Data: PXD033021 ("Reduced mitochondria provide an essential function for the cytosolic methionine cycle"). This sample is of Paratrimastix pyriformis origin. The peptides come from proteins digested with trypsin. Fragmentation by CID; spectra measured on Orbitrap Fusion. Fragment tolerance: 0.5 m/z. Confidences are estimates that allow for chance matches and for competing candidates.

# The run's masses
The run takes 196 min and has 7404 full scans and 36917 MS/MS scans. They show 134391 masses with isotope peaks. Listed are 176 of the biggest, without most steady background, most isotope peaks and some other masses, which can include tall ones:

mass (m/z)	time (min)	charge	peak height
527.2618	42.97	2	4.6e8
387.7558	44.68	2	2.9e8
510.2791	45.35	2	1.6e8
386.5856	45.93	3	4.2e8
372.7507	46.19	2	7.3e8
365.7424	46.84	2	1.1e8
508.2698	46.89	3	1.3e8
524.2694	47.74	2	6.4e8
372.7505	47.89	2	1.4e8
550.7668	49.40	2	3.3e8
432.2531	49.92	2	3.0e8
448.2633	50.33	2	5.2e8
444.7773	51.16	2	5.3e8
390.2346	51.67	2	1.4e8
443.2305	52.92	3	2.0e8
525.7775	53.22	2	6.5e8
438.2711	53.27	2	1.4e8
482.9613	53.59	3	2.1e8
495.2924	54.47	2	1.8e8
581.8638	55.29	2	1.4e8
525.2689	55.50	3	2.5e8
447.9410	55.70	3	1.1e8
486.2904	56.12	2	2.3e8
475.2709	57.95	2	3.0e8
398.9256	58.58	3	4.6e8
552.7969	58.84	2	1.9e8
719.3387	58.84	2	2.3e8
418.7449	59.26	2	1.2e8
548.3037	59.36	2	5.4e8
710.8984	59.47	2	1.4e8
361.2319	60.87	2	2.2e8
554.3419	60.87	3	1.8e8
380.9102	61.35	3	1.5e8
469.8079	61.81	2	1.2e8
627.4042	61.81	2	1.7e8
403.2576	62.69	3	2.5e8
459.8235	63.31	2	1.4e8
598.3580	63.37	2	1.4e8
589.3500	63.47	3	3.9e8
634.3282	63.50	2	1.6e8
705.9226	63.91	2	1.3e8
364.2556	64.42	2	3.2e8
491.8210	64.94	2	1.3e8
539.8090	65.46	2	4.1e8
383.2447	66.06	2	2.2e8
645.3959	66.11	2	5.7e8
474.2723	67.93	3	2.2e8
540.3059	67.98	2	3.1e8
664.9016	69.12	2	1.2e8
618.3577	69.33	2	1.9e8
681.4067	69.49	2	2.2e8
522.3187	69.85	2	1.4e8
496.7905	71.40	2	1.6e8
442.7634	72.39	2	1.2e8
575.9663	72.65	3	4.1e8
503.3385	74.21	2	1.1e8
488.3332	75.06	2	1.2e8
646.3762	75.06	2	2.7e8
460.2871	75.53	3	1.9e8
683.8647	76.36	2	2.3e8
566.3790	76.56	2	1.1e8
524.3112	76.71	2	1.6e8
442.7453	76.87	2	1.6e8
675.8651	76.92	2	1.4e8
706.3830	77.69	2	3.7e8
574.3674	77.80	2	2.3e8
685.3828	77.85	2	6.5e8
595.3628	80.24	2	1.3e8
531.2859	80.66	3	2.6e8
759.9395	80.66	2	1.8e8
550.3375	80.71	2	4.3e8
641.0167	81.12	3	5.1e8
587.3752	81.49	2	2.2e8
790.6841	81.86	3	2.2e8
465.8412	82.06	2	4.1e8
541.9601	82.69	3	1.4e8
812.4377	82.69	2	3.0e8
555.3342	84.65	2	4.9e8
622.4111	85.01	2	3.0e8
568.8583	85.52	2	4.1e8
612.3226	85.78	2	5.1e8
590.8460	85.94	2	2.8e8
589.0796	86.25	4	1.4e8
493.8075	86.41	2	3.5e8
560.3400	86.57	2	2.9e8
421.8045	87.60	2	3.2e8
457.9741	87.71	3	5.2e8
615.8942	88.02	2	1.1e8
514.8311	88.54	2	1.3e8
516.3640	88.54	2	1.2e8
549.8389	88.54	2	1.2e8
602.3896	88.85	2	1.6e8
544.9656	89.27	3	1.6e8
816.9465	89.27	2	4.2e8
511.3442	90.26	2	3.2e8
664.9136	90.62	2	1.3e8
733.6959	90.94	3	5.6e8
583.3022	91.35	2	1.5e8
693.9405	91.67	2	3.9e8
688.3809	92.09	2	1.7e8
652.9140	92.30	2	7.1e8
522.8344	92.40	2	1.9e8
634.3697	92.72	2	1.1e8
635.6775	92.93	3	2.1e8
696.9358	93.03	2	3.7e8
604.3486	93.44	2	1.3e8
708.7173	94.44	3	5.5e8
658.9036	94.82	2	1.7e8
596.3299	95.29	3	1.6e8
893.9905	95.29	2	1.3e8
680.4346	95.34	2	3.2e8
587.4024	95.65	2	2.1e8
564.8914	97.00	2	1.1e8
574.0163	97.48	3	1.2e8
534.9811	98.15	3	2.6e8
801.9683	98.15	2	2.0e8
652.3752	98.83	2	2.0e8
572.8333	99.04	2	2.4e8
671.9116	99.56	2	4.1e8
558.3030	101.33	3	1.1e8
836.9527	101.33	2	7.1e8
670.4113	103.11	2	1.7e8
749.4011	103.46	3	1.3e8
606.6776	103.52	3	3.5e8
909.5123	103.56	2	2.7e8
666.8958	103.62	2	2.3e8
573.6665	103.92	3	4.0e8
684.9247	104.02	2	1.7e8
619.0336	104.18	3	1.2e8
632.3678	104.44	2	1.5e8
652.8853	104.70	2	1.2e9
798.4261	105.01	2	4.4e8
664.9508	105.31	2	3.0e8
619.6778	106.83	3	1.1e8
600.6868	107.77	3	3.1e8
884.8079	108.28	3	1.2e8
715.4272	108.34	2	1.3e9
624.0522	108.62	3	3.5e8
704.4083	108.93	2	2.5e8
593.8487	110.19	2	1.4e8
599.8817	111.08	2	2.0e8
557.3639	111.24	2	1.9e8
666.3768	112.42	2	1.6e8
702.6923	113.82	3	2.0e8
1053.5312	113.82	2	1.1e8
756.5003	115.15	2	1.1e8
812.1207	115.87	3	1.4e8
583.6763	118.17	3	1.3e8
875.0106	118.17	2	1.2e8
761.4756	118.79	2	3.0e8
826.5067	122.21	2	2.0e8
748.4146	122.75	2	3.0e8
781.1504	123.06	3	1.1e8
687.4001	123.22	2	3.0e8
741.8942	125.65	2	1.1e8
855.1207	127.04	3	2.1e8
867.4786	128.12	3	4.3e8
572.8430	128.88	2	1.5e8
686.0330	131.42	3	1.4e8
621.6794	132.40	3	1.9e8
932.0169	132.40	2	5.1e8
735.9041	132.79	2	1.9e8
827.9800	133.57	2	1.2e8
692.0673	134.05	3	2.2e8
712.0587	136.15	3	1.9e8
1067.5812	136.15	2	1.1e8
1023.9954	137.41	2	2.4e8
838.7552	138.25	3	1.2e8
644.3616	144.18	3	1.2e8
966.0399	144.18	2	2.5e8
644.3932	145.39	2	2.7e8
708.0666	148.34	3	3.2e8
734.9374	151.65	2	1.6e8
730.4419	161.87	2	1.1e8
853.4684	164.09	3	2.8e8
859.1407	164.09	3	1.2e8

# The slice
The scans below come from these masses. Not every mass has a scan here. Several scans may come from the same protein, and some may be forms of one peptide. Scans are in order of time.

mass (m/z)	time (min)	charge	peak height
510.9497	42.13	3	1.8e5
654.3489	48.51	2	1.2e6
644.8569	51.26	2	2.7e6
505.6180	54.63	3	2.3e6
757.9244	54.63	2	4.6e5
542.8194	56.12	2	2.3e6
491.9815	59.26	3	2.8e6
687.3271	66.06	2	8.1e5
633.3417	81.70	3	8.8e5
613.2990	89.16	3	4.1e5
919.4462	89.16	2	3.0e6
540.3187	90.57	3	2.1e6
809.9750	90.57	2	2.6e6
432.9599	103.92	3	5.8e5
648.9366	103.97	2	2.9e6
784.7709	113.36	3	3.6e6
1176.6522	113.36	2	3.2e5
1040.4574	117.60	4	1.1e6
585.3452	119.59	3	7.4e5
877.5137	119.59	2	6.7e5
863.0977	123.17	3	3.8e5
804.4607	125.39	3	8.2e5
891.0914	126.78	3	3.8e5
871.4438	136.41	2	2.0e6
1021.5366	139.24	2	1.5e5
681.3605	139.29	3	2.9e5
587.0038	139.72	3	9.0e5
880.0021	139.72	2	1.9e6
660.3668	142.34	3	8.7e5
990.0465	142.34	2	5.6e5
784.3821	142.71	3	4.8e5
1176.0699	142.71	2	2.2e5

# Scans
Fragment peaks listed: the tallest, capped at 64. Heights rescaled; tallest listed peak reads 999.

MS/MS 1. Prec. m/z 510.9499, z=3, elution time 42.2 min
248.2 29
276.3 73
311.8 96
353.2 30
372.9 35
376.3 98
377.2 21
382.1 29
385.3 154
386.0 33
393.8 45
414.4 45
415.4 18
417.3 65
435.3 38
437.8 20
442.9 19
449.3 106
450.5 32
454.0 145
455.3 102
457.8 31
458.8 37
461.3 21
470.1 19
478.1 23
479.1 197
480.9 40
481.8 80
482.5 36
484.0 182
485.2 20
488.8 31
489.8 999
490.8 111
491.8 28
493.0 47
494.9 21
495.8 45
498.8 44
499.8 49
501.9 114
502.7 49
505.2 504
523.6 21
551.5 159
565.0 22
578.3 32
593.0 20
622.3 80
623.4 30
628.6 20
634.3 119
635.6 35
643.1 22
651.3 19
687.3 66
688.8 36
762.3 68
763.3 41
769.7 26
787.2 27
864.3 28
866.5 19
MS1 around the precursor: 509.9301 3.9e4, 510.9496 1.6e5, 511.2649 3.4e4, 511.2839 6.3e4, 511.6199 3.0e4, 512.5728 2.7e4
Peak identities:
mz,ion
551.5,b3
385.3,b5 2+
634.3,y3
449.3,b6 2+
455.3,y5 2+
376.3,y1
311.8,b4 2+
481.8,y6-H2O 2+
622.3,b4
762.3,y4
414.4,b2
763.3,y4 isotope
623.4,b4 isotope
377.2,y1 isotope
Proposed sequence: [+229.1629]-ALHAM[+15.9949]QEEK[+229.1629]
Probability: 0.99
Protein: Guanylate-binding protein 2 (PAPYR_4649, A0ABQ8ULM7)

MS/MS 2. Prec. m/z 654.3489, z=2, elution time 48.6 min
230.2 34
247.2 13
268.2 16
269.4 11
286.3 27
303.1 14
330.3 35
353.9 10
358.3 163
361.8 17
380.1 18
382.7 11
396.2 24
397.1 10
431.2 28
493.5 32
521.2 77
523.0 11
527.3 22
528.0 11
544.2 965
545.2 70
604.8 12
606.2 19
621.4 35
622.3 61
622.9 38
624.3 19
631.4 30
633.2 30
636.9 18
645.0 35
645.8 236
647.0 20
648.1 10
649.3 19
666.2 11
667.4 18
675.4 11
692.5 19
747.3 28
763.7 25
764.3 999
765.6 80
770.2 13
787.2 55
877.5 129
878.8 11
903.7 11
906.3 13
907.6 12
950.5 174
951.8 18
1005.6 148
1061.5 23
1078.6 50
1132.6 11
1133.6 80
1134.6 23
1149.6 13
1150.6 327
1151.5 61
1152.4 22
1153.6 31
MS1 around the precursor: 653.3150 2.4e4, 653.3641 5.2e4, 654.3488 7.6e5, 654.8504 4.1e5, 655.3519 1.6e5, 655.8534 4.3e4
Peak identities:
mz,ion
764.3,b4
544.2,y4
950.5,y7
358.3,b1
1005.6,b6
877.5,b5
1133.6,b7
521.2,b2
545.2,y4 isotope
787.2,y6
621.4,a3
631.4,b3-H2O
747.3,b4-NH3
431.2,y3
1134.6,b7 isotope
527.3,y4-NH3
Proposed sequence: [+229.1629]-QYQDLQQR
Probability: 0.99
Protein: Uncharacterized protein (PAPYR_2490, A0ABQ8UQD2)

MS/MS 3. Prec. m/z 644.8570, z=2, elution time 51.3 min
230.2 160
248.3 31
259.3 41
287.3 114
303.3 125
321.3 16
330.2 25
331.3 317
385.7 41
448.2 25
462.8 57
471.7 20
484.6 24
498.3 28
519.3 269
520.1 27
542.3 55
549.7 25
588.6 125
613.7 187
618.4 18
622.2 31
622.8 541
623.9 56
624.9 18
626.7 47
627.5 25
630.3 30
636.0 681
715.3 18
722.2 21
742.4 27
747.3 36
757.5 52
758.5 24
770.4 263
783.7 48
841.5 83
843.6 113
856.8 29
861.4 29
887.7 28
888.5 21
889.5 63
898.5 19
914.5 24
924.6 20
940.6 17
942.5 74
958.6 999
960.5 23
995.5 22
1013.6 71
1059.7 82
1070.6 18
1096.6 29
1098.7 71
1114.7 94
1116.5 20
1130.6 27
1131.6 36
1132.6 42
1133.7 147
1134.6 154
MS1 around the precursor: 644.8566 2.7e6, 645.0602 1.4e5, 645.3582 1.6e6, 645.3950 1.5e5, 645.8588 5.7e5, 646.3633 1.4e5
Peak identities:
mz,ion
958.6,y9
636.0,precursor-H2O 2+
331.3,b1
519.3,y5
770.4,b5
303.3,a1
1114.7,b9
841.5,b6
942.5,b7
1013.6,b8
542.3,b3
630.3,y6-H2O
861.4,y8
1096.6,b9-H2O
520.1,y5 isotope
448.2,y4
330.2,y3-NH3
914.5,a7
995.5,b8-H2O
924.6,b7-H2O
940.6,y9-H2O
Proposed sequence: [+229.1629]-TPNVEATATR
Probability: 0.99
Protein: Uncharacterized protein (PAPYR_7973, A0ABQ8UBK2)

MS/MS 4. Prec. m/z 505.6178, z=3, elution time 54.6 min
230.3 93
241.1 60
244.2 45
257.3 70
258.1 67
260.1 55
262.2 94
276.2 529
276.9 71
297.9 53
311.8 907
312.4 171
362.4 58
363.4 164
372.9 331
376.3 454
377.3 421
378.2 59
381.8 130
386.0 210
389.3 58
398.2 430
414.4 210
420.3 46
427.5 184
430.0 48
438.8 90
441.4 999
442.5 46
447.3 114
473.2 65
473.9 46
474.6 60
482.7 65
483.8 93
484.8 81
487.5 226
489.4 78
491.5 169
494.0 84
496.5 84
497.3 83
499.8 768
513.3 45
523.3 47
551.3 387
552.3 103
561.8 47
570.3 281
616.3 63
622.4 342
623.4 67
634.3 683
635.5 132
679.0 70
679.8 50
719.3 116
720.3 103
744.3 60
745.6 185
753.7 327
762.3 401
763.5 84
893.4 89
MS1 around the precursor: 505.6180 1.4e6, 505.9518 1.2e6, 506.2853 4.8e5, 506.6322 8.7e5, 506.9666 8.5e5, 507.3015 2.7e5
Against scan 1, this peptide measures about 16.00 Da lighter. The peaks in common include scan 1's b2, b4, b4 2+, y1, y3 and y4. Moved by the same mass, divided by the ion's charge: that scan's b6 2+ to 441.4, y5 2+ to 447.3.
Peak identities:
mz,ion
441.4,b6 2+
311.8,b4 2+
499.8,precursor-H2O 3+
634.3,y3
276.2,b3 2+
376.3,y1
762.3,y4
551.3,b3 or y7 2+
622.4,b4
570.3,b8 2+
414.4,b2
635.5,y3 isotope
381.8,y4 2+
447.3,y5 2+
893.4,y5
763.5,y4 isotope
623.4,b4 isotope
482.7,y6 2+
616.3,y3-H2O
523.3,a3
Proposed sequence: [+229.1629]-ALHAMQEEK[+229.1629]
Probability: 0.99
Protein: Guanylate-binding protein 2 (PAPYR_4649, A0ABQ8ULM7)

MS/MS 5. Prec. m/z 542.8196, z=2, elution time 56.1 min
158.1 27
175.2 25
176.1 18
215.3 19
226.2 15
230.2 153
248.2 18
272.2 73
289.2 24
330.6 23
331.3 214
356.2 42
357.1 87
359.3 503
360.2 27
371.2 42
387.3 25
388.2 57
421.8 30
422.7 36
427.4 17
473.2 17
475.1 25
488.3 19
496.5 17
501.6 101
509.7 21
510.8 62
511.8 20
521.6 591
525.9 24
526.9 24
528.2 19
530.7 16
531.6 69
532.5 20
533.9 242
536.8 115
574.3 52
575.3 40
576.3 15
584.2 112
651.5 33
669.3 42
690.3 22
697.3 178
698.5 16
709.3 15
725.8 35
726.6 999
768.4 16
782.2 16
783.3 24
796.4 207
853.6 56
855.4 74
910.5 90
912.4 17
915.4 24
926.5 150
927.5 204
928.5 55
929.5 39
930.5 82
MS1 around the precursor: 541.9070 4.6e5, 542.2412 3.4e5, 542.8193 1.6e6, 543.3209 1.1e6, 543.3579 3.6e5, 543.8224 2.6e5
Peak identities:
mz,ion
726.6,y7
359.3,b1
533.9,precursor-H2O 2+
331.3,a1
796.4,b5
697.3,b4
584.2,b3
910.5,b7
272.2,y3-NH3
388.2,y4
853.6,b6
371.2,y4-NH3
158.1,y1-NH3
360.2,b1 isotope
175.2,y1
289.2,y3
698.5,b4 isotope
Proposed sequence: [+229.1629]-EPQIVGGR
Probability: 0.99
Protein: protein-tyrosine-phosphatase (PAPYR_1863, A0ABQ8UYB5)

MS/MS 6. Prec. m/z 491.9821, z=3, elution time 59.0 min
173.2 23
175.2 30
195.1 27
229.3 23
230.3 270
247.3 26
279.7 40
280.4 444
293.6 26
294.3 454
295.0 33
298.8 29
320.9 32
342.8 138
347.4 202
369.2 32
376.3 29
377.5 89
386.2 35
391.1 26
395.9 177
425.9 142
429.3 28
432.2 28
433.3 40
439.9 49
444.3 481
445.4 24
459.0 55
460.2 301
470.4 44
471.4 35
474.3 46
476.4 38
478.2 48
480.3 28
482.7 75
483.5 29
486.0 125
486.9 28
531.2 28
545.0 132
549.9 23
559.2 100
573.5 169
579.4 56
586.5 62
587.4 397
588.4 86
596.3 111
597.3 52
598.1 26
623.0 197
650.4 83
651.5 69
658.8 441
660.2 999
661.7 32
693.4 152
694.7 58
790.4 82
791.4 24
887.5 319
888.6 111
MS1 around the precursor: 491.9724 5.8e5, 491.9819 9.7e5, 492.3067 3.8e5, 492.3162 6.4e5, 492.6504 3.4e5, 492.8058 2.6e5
Peak identities:
mz,ion
444.3,y9 2+
294.3,b1 2+
587.4,b1
887.5,y9
347.4,y7 2+
395.9,y8 2+
573.5,b7 2+
693.4,y7
342.8,b2 2+
545.0,b6 2+
486.0,precursor-H2O 3+
596.3,y6
888.6,y9 isotope
588.4,b1 isotope
650.4,b9 2+
790.4,y8
597.3,y6 isotope
386.2,y4
175.2,y1
298.8,y6 2+
791.4,y8 isotope
Proposed sequence: [+229.1629]-K[+229.1629]PPPPLGPGR
Probability: 0.99
Protein: Uncharacterized protein (PAPYR_7973, A0ABQ8UBK2)

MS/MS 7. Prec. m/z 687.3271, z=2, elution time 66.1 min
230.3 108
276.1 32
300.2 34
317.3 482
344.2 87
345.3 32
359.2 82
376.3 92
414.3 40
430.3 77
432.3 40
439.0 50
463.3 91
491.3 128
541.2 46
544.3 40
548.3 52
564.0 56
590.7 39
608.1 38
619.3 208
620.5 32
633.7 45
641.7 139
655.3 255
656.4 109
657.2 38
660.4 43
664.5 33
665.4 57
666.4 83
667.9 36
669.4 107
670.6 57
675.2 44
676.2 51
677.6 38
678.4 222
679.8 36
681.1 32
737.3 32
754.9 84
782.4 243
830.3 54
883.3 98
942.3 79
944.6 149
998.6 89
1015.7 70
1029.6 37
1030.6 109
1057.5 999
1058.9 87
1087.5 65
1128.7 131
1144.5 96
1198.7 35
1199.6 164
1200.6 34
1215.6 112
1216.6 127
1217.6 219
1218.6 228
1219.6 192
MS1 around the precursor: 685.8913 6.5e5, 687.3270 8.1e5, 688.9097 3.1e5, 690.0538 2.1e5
Peak identities:
mz,ion
1057.5,b8
317.3,y3
782.4,b6
678.4,precursor-H2O 2+
619.3,b5
1199.6,b10
1128.7,b9
491.3,b3
1030.6,y9
883.3,y8
463.3,a3
344.2,b2
942.3,b7
1087.5,y10
548.3,b4
432.3,y4
544.3,y10 2+
414.3,y4-H2O
1029.6,a8
300.2,y3-NH3
1200.6,b10 isotope
737.3,y6-H2O
Proposed sequence: [+229.1629]-GGFGAYC[+57.0215]DAAR
Probability: 0.99
Protein: SAM-dependent methyltransferase (PAPYR_5588, A0ABQ8UMB4)

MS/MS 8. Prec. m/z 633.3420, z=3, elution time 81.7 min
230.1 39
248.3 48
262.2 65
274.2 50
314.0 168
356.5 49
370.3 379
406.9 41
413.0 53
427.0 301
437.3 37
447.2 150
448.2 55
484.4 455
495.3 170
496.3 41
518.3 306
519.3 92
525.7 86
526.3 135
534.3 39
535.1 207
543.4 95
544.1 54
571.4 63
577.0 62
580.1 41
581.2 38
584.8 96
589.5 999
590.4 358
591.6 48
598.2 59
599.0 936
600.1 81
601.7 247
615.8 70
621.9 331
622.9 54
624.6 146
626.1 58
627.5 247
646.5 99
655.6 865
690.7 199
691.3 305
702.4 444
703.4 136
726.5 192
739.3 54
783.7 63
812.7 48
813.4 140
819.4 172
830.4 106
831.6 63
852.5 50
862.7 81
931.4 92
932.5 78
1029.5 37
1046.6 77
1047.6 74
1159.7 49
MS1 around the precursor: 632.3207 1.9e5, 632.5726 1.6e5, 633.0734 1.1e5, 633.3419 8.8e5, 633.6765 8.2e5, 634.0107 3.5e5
Peak identities:
mz,ion
589.5,y6
599.0,b9 2+
655.6,b10 2+
484.4,b7 2+
702.4,y7
370.3,b5 2+
590.4,y6 isotope
518.3,y5
691.3,b11 2+
427.0,b6 2+
627.5,precursor-H2O 3+
535.1,b8 2+
726.5,b12 2+
819.4,b14 2+
495.3,b3
314.0,b4 2+
447.2,y4
813.4,y8-NH3
703.4,y7 isotope
830.4,y8
646.5,b10-H2O 2+
519.3,y5 isotope
931.4,y9
862.7,b15 2+
1046.6,y10
262.2,y2
831.6,y8 isotope
448.2,y4 isotope
739.3,b5
852.5,b6
1159.7,y11
248.3,b3 2+
496.3,b3 isotope
1029.5,y10-NH3
Proposed sequence: [+229.1629]-GAHMLLDTQIAANASR
Probability: 0.99
Protein: Guanylate-binding protein 2 (PAPYR_4649, A0ABQ8ULM7)

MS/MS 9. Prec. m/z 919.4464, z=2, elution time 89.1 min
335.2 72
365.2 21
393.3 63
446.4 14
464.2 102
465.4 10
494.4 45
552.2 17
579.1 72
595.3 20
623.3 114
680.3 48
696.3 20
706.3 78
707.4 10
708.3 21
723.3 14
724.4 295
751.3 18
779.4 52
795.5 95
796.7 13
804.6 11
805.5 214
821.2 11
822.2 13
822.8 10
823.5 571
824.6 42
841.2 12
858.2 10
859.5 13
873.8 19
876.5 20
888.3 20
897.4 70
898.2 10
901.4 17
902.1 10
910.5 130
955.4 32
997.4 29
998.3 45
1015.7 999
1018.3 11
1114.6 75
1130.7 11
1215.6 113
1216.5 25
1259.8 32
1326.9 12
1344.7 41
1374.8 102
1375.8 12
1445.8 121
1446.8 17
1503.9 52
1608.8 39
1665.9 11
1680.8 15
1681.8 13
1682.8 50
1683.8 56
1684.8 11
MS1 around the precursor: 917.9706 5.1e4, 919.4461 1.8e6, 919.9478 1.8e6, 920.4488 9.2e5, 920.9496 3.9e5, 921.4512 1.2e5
Peak identities:
mz,ion
1015.7,y8
823.5,b5
724.4,b4
805.5,b5-H2O
910.5,precursor-H2O 2+
1445.8,y12
623.3,b3
1215.6,y10
464.2,y3
1374.8,b10
795.5,a5
706.3,b4-H2O
1114.6,y9
579.1,y4
335.2,y2
393.3,b1
1503.9,b11
494.4,b2
824.6,b5 isotope
1344.7,y11
1259.8,b9
997.4,y8-H2O
1216.5,y10 isotope
708.3,y5
365.2,a1
595.3,a3
696.3,a4
1446.8,y12 isotope
1375.8,b10 isotope
707.4,b4-H2O isotope
465.4,y3 isotope
Proposed sequence: [+229.1629]-YTETVPPLEDEC[+57.0215]R
Probability: 0.99
Protein: Uncharacterized protein (PAPYR_7973, A0ABQ8UBK2)

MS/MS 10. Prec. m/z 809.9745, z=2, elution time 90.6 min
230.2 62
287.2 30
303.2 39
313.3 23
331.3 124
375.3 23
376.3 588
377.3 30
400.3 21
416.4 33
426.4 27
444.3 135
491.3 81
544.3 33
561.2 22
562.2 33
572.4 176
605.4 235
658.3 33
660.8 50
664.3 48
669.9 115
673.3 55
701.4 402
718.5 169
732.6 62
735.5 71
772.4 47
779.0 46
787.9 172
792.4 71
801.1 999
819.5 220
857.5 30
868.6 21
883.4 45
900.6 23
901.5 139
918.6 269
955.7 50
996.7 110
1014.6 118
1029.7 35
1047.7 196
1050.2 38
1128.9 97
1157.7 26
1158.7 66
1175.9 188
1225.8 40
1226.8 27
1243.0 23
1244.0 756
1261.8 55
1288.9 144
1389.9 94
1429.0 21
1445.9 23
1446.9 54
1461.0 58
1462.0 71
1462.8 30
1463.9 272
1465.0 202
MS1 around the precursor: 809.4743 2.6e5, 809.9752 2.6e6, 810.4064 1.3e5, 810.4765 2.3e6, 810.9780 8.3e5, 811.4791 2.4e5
Peak identities:
mz,ion
801.1,precursor-H2O 2+
1244.0,b9
376.3,y1
701.4,b4
918.6,y6
605.4,y3
819.5,y5
1047.7,y7
1175.9,y8
572.4,b3
718.5,y4
1288.9,y9
901.5,b6
444.3,b2
331.3,b1
1014.6,b7
996.7,b7-H2O
1128.9,b8
491.3,y2
1158.7,y8-NH3
1225.8,b9-H2O
303.2,a1
1029.7,y7-H2O
416.4,a2
544.3,a3
377.3,y1 isotope
426.4,b2-H2O
1157.7,y8-H2O
900.6,y6-H2O
Proposed sequence: [+229.1629]-TLQEVTLNDK[+229.1629]
Probability: 0.99
Protein: SNW/SKI-interacting protein A (PAPYR_106, A0ABQ8UUV9)

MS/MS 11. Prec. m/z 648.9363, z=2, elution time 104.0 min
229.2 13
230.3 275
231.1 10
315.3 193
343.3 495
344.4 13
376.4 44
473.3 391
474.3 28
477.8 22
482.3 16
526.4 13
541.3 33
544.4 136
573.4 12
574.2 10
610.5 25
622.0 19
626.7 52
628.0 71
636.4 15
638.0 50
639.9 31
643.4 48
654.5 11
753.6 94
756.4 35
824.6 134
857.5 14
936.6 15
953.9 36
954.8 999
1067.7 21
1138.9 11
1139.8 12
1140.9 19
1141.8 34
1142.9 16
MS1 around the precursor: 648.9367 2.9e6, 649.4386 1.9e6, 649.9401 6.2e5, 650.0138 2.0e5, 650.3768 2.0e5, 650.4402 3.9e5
Peak identities:
mz,ion
954.8,y7
343.3,b1
473.3,y2
315.3,a1
544.4,y3
824.6,b6
753.6,b5
643.4,y4
376.4,y1
756.4,y5
541.3,b3
639.9,precursor-H2O 2+
474.3,y2 isotope
477.8,y7 2+
654.5,b4
Proposed sequence: [+229.1629]-IPTIVAPK[+229.1629]
Probability: 0.99
Protein: Glucosamine-6-phosphate deaminase 1 (PAPYR_3177, A0ABQ8USP2)

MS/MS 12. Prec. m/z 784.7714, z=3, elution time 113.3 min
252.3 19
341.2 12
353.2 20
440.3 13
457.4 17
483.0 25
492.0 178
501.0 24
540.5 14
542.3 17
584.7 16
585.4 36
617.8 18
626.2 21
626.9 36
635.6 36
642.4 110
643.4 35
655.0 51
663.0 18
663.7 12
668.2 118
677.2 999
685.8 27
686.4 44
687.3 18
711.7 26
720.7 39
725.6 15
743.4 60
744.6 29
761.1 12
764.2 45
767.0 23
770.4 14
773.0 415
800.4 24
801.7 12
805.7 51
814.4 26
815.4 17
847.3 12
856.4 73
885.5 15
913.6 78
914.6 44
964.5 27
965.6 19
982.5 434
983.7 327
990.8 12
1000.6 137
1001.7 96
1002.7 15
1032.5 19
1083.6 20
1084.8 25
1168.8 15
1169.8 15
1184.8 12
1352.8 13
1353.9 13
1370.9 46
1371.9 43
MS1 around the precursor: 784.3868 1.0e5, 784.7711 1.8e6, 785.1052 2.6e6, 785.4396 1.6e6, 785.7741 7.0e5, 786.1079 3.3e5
Peak identities:
mz,ion
677.2,y14 2+
982.5,y10
983.7,y10 isotope
492.0,y10 2+
1000.6,b7
668.2,y14-H2O 2+ or y14-NH3 2+
642.4,y6
1001.7,b7 isotope
913.6,b6
743.4,y7
805.7,b14 2+
1370.9,b11
914.6,b6 isotope
1371.9,b11 isotope
635.6,b10 2+
643.4,y6 isotope
744.6,y7 isotope
814.4,y8
800.4,b5
1083.6,y11
815.4,y8 isotope
Proposed sequence: [+229.1629]-LQDTLLSPATTPAATPATTPR
Probability: 0.99
Protein: Uncharacterized protein (PAPYR_7973, A0ABQ8UBK2)

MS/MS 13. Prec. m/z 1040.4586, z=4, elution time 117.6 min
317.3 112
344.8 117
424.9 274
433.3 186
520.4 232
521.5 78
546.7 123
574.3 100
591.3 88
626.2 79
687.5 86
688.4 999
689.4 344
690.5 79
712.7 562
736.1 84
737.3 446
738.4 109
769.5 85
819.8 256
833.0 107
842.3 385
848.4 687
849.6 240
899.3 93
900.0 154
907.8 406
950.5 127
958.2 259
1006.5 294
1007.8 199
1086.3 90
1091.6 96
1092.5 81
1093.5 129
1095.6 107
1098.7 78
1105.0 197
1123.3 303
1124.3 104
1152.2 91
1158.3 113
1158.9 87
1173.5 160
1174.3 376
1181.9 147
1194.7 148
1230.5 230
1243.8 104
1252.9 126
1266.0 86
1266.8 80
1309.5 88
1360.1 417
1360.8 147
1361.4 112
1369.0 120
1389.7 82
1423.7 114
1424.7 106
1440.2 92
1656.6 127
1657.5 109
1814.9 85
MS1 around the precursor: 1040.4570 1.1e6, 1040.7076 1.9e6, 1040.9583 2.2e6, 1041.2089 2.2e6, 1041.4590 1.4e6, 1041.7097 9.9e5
Peak identities:
mz,ion
688.4,y5
848.4,y6
712.7,y11 2+
737.3,b4
1360.1,b23-H2O 2+
689.4,y5 isotope
1123.3,y18 2+
1006.5,b7
424.9,y6 2+
849.6,y6 isotope
520.4,y3
1230.5,y20 2+
433.3,y2
1173.5,y19 2+
1194.7,b9
1181.9,b20 2+
1093.5,b8
1656.6,b28 2+
1369.0,b23 2+
344.8,y5 2+
1423.7,y11
317.3,b1
738.4,b4 isotope
1095.6,b18 2+
1424.7,y11 isotope
574.3,b3
1091.6,y8
591.3,y4
1309.5,y22 2+
1266.0,y21 2+
1092.5,y8 isotope
626.2,y9 2+
521.5,y3 isotope
Proposed sequence: [+229.1629]-SPC[+57.0215]YPTASTSTC[+57.0215]SAITDC[+57.0215]ATC[+57.0215]TLN[+0.9840]GC[+57.0215]GWC[+57.0215]PASGK[+229.1629]
Probability: 0.80
Protein: PSI domain-containing protein (PAPYR_1971, A0ABQ8USA2), if the peptide is right

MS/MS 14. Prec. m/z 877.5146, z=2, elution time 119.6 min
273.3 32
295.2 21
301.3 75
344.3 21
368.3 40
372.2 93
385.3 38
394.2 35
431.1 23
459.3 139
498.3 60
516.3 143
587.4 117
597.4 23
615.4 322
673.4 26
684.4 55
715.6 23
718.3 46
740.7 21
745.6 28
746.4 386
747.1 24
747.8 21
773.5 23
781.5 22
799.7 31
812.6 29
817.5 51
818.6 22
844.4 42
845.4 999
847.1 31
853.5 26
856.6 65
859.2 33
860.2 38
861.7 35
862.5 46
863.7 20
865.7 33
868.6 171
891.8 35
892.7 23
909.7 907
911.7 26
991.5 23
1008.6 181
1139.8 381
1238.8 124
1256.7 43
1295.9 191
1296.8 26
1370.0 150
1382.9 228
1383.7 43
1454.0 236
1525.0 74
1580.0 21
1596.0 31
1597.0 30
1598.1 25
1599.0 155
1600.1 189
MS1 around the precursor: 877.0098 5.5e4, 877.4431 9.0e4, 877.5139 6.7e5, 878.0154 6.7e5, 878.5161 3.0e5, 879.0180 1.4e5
Peak identities:
mz,ion
845.4,b7
909.7,y8
746.4,b6
1139.8,y10
615.4,b5
1454.0,y14
1382.9,y13
1295.9,y12
1008.6,y9
868.6,precursor-H2O 2+
1370.0,b12
516.3,b4
459.3,b3
1238.8,y11
587.4,a5
372.2,b2
301.3,b1
684.4,y6
817.5,a7
1256.7,b11
1383.7,y13 isotope
368.3,y3-NH3
385.3,y3
273.3,a1
812.6,y7
1296.8,y12 isotope
991.5,y9-NH3
344.3,a2
1580.0,b14
Proposed sequence: [+229.1629]-AASGVMVPQSVLPLR
Probability: 0.99
Protein: Uncharacterized protein (PAPYR_7973, A0ABQ8UBK2)

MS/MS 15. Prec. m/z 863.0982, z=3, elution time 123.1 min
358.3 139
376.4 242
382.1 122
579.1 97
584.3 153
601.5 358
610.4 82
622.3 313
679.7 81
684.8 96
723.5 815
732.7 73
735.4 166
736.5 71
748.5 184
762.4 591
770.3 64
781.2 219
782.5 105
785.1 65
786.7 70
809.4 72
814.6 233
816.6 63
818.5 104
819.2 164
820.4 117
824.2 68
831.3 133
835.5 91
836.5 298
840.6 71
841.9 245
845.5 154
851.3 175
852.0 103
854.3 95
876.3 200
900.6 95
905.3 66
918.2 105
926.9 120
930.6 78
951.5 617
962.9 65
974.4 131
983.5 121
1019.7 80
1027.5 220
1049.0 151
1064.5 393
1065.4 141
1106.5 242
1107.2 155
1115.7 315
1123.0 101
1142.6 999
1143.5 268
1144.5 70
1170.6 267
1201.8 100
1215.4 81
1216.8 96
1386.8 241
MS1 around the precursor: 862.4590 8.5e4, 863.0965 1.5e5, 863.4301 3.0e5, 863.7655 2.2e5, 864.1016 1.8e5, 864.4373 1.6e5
Peak identities:
mz,ion
1142.6,b8
723.5,y10 2+
951.5,y6
762.4,b11 2+
1064.5,y7
601.5,y8 2+
1115.7,y17 2+
622.3,y3
836.5,y5
1143.5,b8 isotope
376.4,y1
1106.5,b17 2+
1386.8,b10
1027.5,b7
781.2,y11 2+
735.4,y4
819.2,b12 2+
845.5,y12 2+
584.3,b3
1049.0,b16 2+
1065.4,y7 isotope
358.3,b1 or y1-H2O
974.4,y14 2+ or b15-H2O 2+
983.5,b15 2+
926.9,b14 2+
918.2,b14-H2O 2+
684.8,b10-H2O 2+
900.6,y13-H2O 2+
736.5,y4 isotope
770.3,b5
Proposed sequence: [+229.1629]-QPEGEQEDPFHLDTLMDK[+229.1629]
Probability: 0.99
Protein: SNW/SKI-interacting protein A (PAPYR_106, A0ABQ8UUV9)

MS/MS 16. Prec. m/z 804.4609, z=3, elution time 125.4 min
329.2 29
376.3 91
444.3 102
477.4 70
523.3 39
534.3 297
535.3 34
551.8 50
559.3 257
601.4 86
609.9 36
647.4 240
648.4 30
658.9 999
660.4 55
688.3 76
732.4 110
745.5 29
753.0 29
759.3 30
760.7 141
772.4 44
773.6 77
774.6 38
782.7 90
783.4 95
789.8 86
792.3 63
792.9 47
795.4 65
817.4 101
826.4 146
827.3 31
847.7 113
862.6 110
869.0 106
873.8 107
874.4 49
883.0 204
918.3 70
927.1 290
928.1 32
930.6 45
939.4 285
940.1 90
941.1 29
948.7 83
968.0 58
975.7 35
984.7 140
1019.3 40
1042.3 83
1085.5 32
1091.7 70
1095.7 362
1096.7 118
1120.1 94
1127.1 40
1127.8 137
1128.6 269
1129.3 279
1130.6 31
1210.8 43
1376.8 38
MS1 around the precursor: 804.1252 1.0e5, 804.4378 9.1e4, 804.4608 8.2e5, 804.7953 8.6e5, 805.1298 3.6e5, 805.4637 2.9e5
Peak identities:
mz,ion
658.9,b8 2+
1095.7,y8
534.3,y3
927.1,y13 2+
939.4,b13 2+
559.3,b3
647.4,y4
883.0,b12 2+
826.4,b11 2+
760.7,y5
984.7,y14 2+
1096.7,y8 isotope
847.7,y6
732.4,b9 2+
862.6,y12 2+
444.3,b2
817.4,b11-H2O 2+
376.3,y1
601.4,b7 2+
948.7,y7
1042.3,y15 2+
688.3,b4
477.4,y2
968.0,b14 2+
660.4,a4
551.8,b6 2+
1210.8,y9
975.7,y14-H2O 2+
535.3,y3 isotope
648.4,y4 isotope
745.5,b5
329.2,b1
Proposed sequence: [+229.1629]-VDDEGK[+229.1629]VDFTSILGTK[+229.1629]
Probability: 0.99
Protein: SNW/SKI-interacting protein A (PAPYR_106, A0ABQ8UUV9)

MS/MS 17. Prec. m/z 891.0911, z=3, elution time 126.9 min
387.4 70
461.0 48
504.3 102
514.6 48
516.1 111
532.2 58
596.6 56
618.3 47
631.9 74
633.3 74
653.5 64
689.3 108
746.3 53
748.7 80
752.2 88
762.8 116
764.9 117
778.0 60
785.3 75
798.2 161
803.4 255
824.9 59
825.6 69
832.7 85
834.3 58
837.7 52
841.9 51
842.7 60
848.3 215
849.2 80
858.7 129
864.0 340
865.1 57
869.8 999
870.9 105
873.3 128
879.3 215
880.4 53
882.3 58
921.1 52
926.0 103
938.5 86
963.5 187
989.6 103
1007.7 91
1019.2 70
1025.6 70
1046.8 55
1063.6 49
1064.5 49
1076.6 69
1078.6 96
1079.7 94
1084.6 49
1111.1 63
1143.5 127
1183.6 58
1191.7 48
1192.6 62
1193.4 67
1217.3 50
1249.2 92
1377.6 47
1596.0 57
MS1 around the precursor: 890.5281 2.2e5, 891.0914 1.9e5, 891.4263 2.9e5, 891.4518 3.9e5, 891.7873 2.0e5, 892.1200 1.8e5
Peak identities:
mz,ion
803.4,y8
963.5,b15 2+
798.2,b12 2+
762.8,b11 2+
926.0,b14-H2O 2+
989.6,y9
504.3,y5
1249.2,b21 2+
633.3,y6
1076.6,y10
746.3,y7
841.9,b13 2+
1084.6,b17 2+
1063.6,b7
1191.7,b8
1377.6,b10
618.3,b3
Proposed sequence: [+229.1629]-TWTSQETQADFASWGLETNGGR
Probability: 0.90
Protein: Glucosamine-6-phosphate deaminase 1 (PAPYR_3177, A0ABQ8USP2)

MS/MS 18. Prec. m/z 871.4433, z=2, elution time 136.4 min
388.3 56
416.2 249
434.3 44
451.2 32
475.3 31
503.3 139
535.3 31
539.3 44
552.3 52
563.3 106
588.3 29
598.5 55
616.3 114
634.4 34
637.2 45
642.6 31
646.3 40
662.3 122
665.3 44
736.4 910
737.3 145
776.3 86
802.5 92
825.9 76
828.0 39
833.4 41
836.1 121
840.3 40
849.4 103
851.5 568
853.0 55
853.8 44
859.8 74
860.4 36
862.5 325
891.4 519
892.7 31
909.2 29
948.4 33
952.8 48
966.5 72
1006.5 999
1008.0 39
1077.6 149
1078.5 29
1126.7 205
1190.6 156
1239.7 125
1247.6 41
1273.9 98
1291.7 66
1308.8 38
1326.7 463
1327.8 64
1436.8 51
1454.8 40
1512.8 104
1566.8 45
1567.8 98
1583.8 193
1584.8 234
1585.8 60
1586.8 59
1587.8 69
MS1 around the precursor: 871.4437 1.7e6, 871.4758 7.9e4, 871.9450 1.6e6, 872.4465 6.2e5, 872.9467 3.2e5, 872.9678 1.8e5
Peak identities:
mz,ion
1006.5,b6
736.4,y6
851.5,y7
891.4,b5
1326.7,y11
862.5,precursor-H2O 2+
416.2,b1
1126.7,y9
1190.6,b8
1077.6,b7
737.3,y6 isotope
503.3,b2
1239.7,y10
616.3,b3
1567.8,b11
776.3,b4
966.5,y8
1291.7,b9
1327.8,y11 isotope
388.3,a1
598.5,b3-H2O
552.3,y4
1436.8,b10-H2O
665.3,y5
434.3,y3-NH3
833.4,y7-H2O
1454.8,b10
1308.8,y11-H2O
948.4,y8-H2O
451.2,y3
475.3,a2
535.3,y4-NH3
588.3,a3
1078.5,b7 isotope
Proposed sequence: [+229.1629]-WSLC[+57.0215]DDALTYLR
Probability: 0.99
Protein: Guanylate-binding protein 2 (PAPYR_4649, A0ABQ8ULM7)

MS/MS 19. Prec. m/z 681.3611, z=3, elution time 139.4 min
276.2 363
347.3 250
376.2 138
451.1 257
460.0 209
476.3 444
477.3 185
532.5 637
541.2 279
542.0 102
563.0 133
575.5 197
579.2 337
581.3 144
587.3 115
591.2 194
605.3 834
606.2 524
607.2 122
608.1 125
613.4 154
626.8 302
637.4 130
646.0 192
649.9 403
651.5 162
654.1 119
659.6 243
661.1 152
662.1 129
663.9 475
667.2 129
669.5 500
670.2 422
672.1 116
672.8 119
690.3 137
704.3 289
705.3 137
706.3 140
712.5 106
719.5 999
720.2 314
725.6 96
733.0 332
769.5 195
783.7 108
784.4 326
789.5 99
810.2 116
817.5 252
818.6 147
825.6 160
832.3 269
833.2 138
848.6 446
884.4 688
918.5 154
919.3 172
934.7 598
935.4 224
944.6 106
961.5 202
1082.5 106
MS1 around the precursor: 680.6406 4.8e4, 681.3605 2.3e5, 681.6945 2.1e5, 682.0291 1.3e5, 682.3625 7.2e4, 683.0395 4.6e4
Peak identities:
mz,ion
719.5,b10 2+
605.3,y5
884.4,b13 2+
532.5,b7-H2O 2+
934.7,b14 2+
848.6,b12 2+
476.3,b2 or y4
670.2,b9 2+
276.2,y2
784.4,y13 2+ or b11 2+
704.3,y6
541.2,b7 2+
817.5,b5
347.3,y3
961.5,y8
575.5,b3
918.5,b6
613.4,y10 2+
818.6,b5 isotope
705.3,y6 isotope
563.0,y9 2+
789.5,a5
Proposed sequence: [+229.1629]-FVVLETYEQVEEATR
Probability: 0.99
Protein: SAM-dependent methyltransferase (PAPYR_5588, A0ABQ8UMB4)

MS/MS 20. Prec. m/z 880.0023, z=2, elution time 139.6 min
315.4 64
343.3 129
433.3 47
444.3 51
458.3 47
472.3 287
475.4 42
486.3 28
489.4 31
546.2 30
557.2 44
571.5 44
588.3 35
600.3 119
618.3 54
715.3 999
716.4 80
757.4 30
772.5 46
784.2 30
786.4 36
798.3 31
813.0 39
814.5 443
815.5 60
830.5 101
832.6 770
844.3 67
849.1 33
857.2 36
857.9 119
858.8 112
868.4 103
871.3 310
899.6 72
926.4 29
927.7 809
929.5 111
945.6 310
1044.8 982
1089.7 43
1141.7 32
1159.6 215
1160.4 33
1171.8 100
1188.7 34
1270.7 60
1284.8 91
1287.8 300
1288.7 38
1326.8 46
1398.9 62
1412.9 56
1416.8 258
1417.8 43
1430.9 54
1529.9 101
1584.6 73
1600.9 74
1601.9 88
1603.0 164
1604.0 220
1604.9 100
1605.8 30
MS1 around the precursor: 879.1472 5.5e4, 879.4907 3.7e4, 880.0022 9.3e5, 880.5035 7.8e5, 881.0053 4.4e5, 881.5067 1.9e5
Peak identities:
mz,ion
715.3,b4
1044.8,y9
927.7,b6
832.6,y7
814.5,b5
871.3,precursor-H2O 2+
945.6,y8
1287.8,y11
472.3,b2
1416.8,y12
1159.6,y10
343.3,b1
600.3,b3
1171.8,b8
1284.8,b9
716.4,b4 isotope
899.6,a6
315.4,a1
1398.9,y12-H2O
1270.7,y11-NH3
1412.9,b10
444.3,a2
458.3,y4-NH3
1417.8,y12 isotope
475.4,y4
1288.7,y11 isotope
588.3,y5
1141.7,y10-H2O
Proposed sequence: [+229.1629]-LEQDVLPFLQTAR
Probability: 0.99
Protein: Glucosamine-6-phosphate deaminase 1 (PAPYR_3177, A0ABQ8USP2)

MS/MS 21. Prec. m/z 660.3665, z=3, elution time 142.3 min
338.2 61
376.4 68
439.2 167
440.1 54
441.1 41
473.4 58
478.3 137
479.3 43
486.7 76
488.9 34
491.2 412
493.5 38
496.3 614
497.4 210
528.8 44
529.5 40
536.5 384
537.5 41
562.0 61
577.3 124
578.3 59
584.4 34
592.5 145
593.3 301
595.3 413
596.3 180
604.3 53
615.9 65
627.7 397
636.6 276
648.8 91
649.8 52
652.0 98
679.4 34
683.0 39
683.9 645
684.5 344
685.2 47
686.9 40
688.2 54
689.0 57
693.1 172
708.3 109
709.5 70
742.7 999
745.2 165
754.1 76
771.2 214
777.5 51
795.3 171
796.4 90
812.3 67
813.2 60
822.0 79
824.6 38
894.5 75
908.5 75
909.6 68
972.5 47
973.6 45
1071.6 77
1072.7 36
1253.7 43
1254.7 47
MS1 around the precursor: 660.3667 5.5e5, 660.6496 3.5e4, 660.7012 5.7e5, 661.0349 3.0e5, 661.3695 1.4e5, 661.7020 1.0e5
Peak identities:
mz,ion
742.7,b12 2+
683.9,b11-H2O 2+
496.3,y4
595.3,y5
536.5,b8 2+
593.3,b9 2+
636.6,b10 2+
771.2,b13 2+
497.4,y4 isotope
596.3,y5 isotope
693.1,b11 2+
795.3,y7
439.2,y3
478.3,y4-H2O
577.3,y5-H2O
708.3,y6
796.4,y7 isotope
1071.6,b8
908.5,y8
338.2,y2
440.1,y3 isotope
777.5,y7-H2O
972.5,b7
479.3,y4-H2O isotope
1072.7,b8 isotope
Proposed sequence: [+229.1629]-SLEGPVC[+57.0215]VLSIVGTYR
Probability: 0.99
Protein: Guanylate-binding protein 2 (PAPYR_4649, A0ABQ8ULM7)

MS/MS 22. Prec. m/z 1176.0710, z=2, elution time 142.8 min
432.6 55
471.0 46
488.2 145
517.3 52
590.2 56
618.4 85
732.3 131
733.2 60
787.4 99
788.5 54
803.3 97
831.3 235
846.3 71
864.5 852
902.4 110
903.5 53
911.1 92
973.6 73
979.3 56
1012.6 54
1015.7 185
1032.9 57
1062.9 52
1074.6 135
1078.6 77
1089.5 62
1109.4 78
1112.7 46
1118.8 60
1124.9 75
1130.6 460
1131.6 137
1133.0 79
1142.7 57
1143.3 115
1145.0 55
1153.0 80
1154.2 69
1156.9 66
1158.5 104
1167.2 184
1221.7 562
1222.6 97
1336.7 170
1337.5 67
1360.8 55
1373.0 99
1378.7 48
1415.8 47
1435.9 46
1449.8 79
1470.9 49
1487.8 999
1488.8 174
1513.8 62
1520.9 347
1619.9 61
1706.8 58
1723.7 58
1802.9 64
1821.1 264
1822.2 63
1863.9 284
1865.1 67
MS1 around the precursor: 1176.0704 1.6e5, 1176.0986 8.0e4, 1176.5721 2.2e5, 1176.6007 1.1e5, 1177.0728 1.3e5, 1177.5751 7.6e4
Peak identities:
mz,ion
1487.8,b12
864.5,y8
1221.7,y11
1130.6,b9
1863.9,b16
1821.1,y16
1167.2,precursor-H2O 2+
1488.8,b12 isotope
488.2,y4
1131.6,b9 isotope
1222.6,y11 isotope
911.1,y16 2+
973.6,a8
1865.1,b16 isotope
1822.2,y16 isotope
1513.8,y13
1112.7,b9-H2O
Proposed sequence: [+42.0106]-MNSRPPIYELEDGGFDLVTR
Probability: 0.90
Protein: Uncharacterized protein (PAPYR_7973, A0ABQ8UBK2)

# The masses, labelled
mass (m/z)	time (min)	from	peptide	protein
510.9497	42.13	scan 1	[+229.1629]-ALHAM[+15.9949]QEEK[+229.1629]	Guanylate-binding protein 2 (A0ABQ8ULM7)
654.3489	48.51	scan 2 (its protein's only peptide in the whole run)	[+229.1629]-QYQDLQQR	Uncharacterized protein (A0ABQ8UQD2) (rests on one peptide)
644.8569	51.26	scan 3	[+229.1629]-TPNVEATATR	Uncharacterized protein (A0ABQ8UBK2)
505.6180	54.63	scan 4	[+229.1629]-ALHAMQEEK[+229.1629]	Guanylate-binding protein 2 (A0ABQ8ULM7)
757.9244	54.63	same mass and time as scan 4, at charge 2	[+229.1629]-ALHAMQEEK[+229.1629]	Guanylate-binding protein 2 (A0ABQ8ULM7)
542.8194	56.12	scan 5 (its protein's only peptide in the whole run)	[+229.1629]-EPQIVGGR	protein-tyrosine-phosphatase (A0ABQ8UYB5) (rests on one peptide)
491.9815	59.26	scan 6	[+229.1629]-K[+229.1629]PPPPLGPGR	Uncharacterized protein (A0ABQ8UBK2)
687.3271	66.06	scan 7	[+229.1629]-GGFGAYC[+57.0215]DAAR	SAM-dependent methyltransferase (A0ABQ8UMB4)
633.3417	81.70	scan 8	[+229.1629]-GAHMLLDTQIAANASR	Guanylate-binding protein 2 (A0ABQ8ULM7)
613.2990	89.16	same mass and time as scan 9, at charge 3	[+229.1629]-YTETVPPLEDEC[+57.0215]R	Uncharacterized protein (A0ABQ8UBK2)
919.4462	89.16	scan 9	[+229.1629]-YTETVPPLEDEC[+57.0215]R	Uncharacterized protein (A0ABQ8UBK2)
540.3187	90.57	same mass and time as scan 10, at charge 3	[+229.1629]-TLQEVTLNDK[+229.1629]	SNW/SKI-interacting protein A (A0ABQ8UUV9)
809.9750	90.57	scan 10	[+229.1629]-TLQEVTLNDK[+229.1629]	SNW/SKI-interacting protein A (A0ABQ8UUV9)
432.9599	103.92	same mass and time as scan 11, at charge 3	[+229.1629]-IPTIVAPK[+229.1629]	Glucosamine-6-phosphate deaminase 1 (A0ABQ8USP2)
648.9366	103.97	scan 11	[+229.1629]-IPTIVAPK[+229.1629]	Glucosamine-6-phosphate deaminase 1 (A0ABQ8USP2)
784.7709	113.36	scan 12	[+229.1629]-LQDTLLSPATTPAATPATTPR	Uncharacterized protein (A0ABQ8UBK2)
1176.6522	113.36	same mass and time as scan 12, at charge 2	[+229.1629]-LQDTLLSPATTPAATPATTPR	Uncharacterized protein (A0ABQ8UBK2)
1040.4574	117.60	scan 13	[+229.1629]-SPC[+57.0215]YPTASTSTC[+57.0215]SAITDC[+57.0215]ATC[+57.0215]TLN[+0.9840]GC[+57.0215]GWC[+57.0215]PASGK[+229.1629] (uncertain)	PSI domain-containing protein (A0ABQ8USA2), if the peptide is right
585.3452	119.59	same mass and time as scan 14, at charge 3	[+229.1629]-AASGVMVPQSVLPLR	Uncharacterized protein (A0ABQ8UBK2)
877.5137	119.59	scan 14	[+229.1629]-AASGVMVPQSVLPLR	Uncharacterized protein (A0ABQ8UBK2)
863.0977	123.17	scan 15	[+229.1629]-QPEGEQEDPFHLDTLMDK[+229.1629]	SNW/SKI-interacting protein A (A0ABQ8UUV9)
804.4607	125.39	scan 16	[+229.1629]-VDDEGK[+229.1629]VDFTSILGTK[+229.1629]	SNW/SKI-interacting protein A (A0ABQ8UUV9)
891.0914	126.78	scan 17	[+229.1629]-TWTSQETQADFASWGLETNGGR	Glucosamine-6-phosphate deaminase 1 (A0ABQ8USP2)
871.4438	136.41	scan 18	[+229.1629]-WSLC[+57.0215]DDALTYLR	Guanylate-binding protein 2 (A0ABQ8ULM7)
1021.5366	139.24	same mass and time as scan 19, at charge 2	[+229.1629]-FVVLETYEQVEEATR	SAM-dependent methyltransferase (A0ABQ8UMB4)
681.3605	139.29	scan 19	[+229.1629]-FVVLETYEQVEEATR	SAM-dependent methyltransferase (A0ABQ8UMB4)
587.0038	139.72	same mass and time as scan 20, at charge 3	[+229.1629]-LEQDVLPFLQTAR	Glucosamine-6-phosphate deaminase 1 (A0ABQ8USP2)
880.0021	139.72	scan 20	[+229.1629]-LEQDVLPFLQTAR	Glucosamine-6-phosphate deaminase 1 (A0ABQ8USP2)
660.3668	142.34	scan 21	[+229.1629]-SLEGPVC[+57.0215]VLSIVGTYR	Guanylate-binding protein 2 (A0ABQ8ULM7)
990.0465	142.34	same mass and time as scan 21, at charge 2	[+229.1629]-SLEGPVC[+57.0215]VLSIVGTYR	Guanylate-binding protein 2 (A0ABQ8ULM7)
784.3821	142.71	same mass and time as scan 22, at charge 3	[+42.0106]-MNSRPPIYELEDGGFDLVTR	Uncharacterized protein (A0ABQ8UBK2)
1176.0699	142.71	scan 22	[+42.0106]-MNSRPPIYELEDGGFDLVTR	Uncharacterized protein (A0ABQ8UBK2)

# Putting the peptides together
- Scans 1, 4, 8, 18 and 21: 4 peptides of Guanylate-binding protein 2 (PAPYR_4649, A0ABQ8ULM7). These scans cover residues 27-54, 415-430 and 445-453 of its 611 residues.
- Scans 3, 6, 9, 12, 14 and 22: 6 peptides of Uncharacterized protein (PAPYR_7973, A0ABQ8UBK2). These scans cover residues 1-20, 285-305, 337-346, 470-484, 519-528 and 554-566 of its 643 residues.
- Scans 7 and 19: 2 peptides of SAM-dependent methyltransferase (PAPYR_5588, A0ABQ8UMB4). These scans cover residues 252-262 and 272-286 of its 491 residues.
- Scans 10, 15 and 16: 3 peptides of SNW/SKI-interacting protein A (PAPYR_106, A0ABQ8UUV9). These scans cover residues 42-57, 218-227 and 448-465 of its 473 residues.
- Scans 11, 17 and 20: 3 peptides of Glucosamine-6-phosphate deaminase 1 (PAPYR_3177, A0ABQ8USP2). These scans cover residues 29-36, 81-102 and 502-514 of its 839 residues.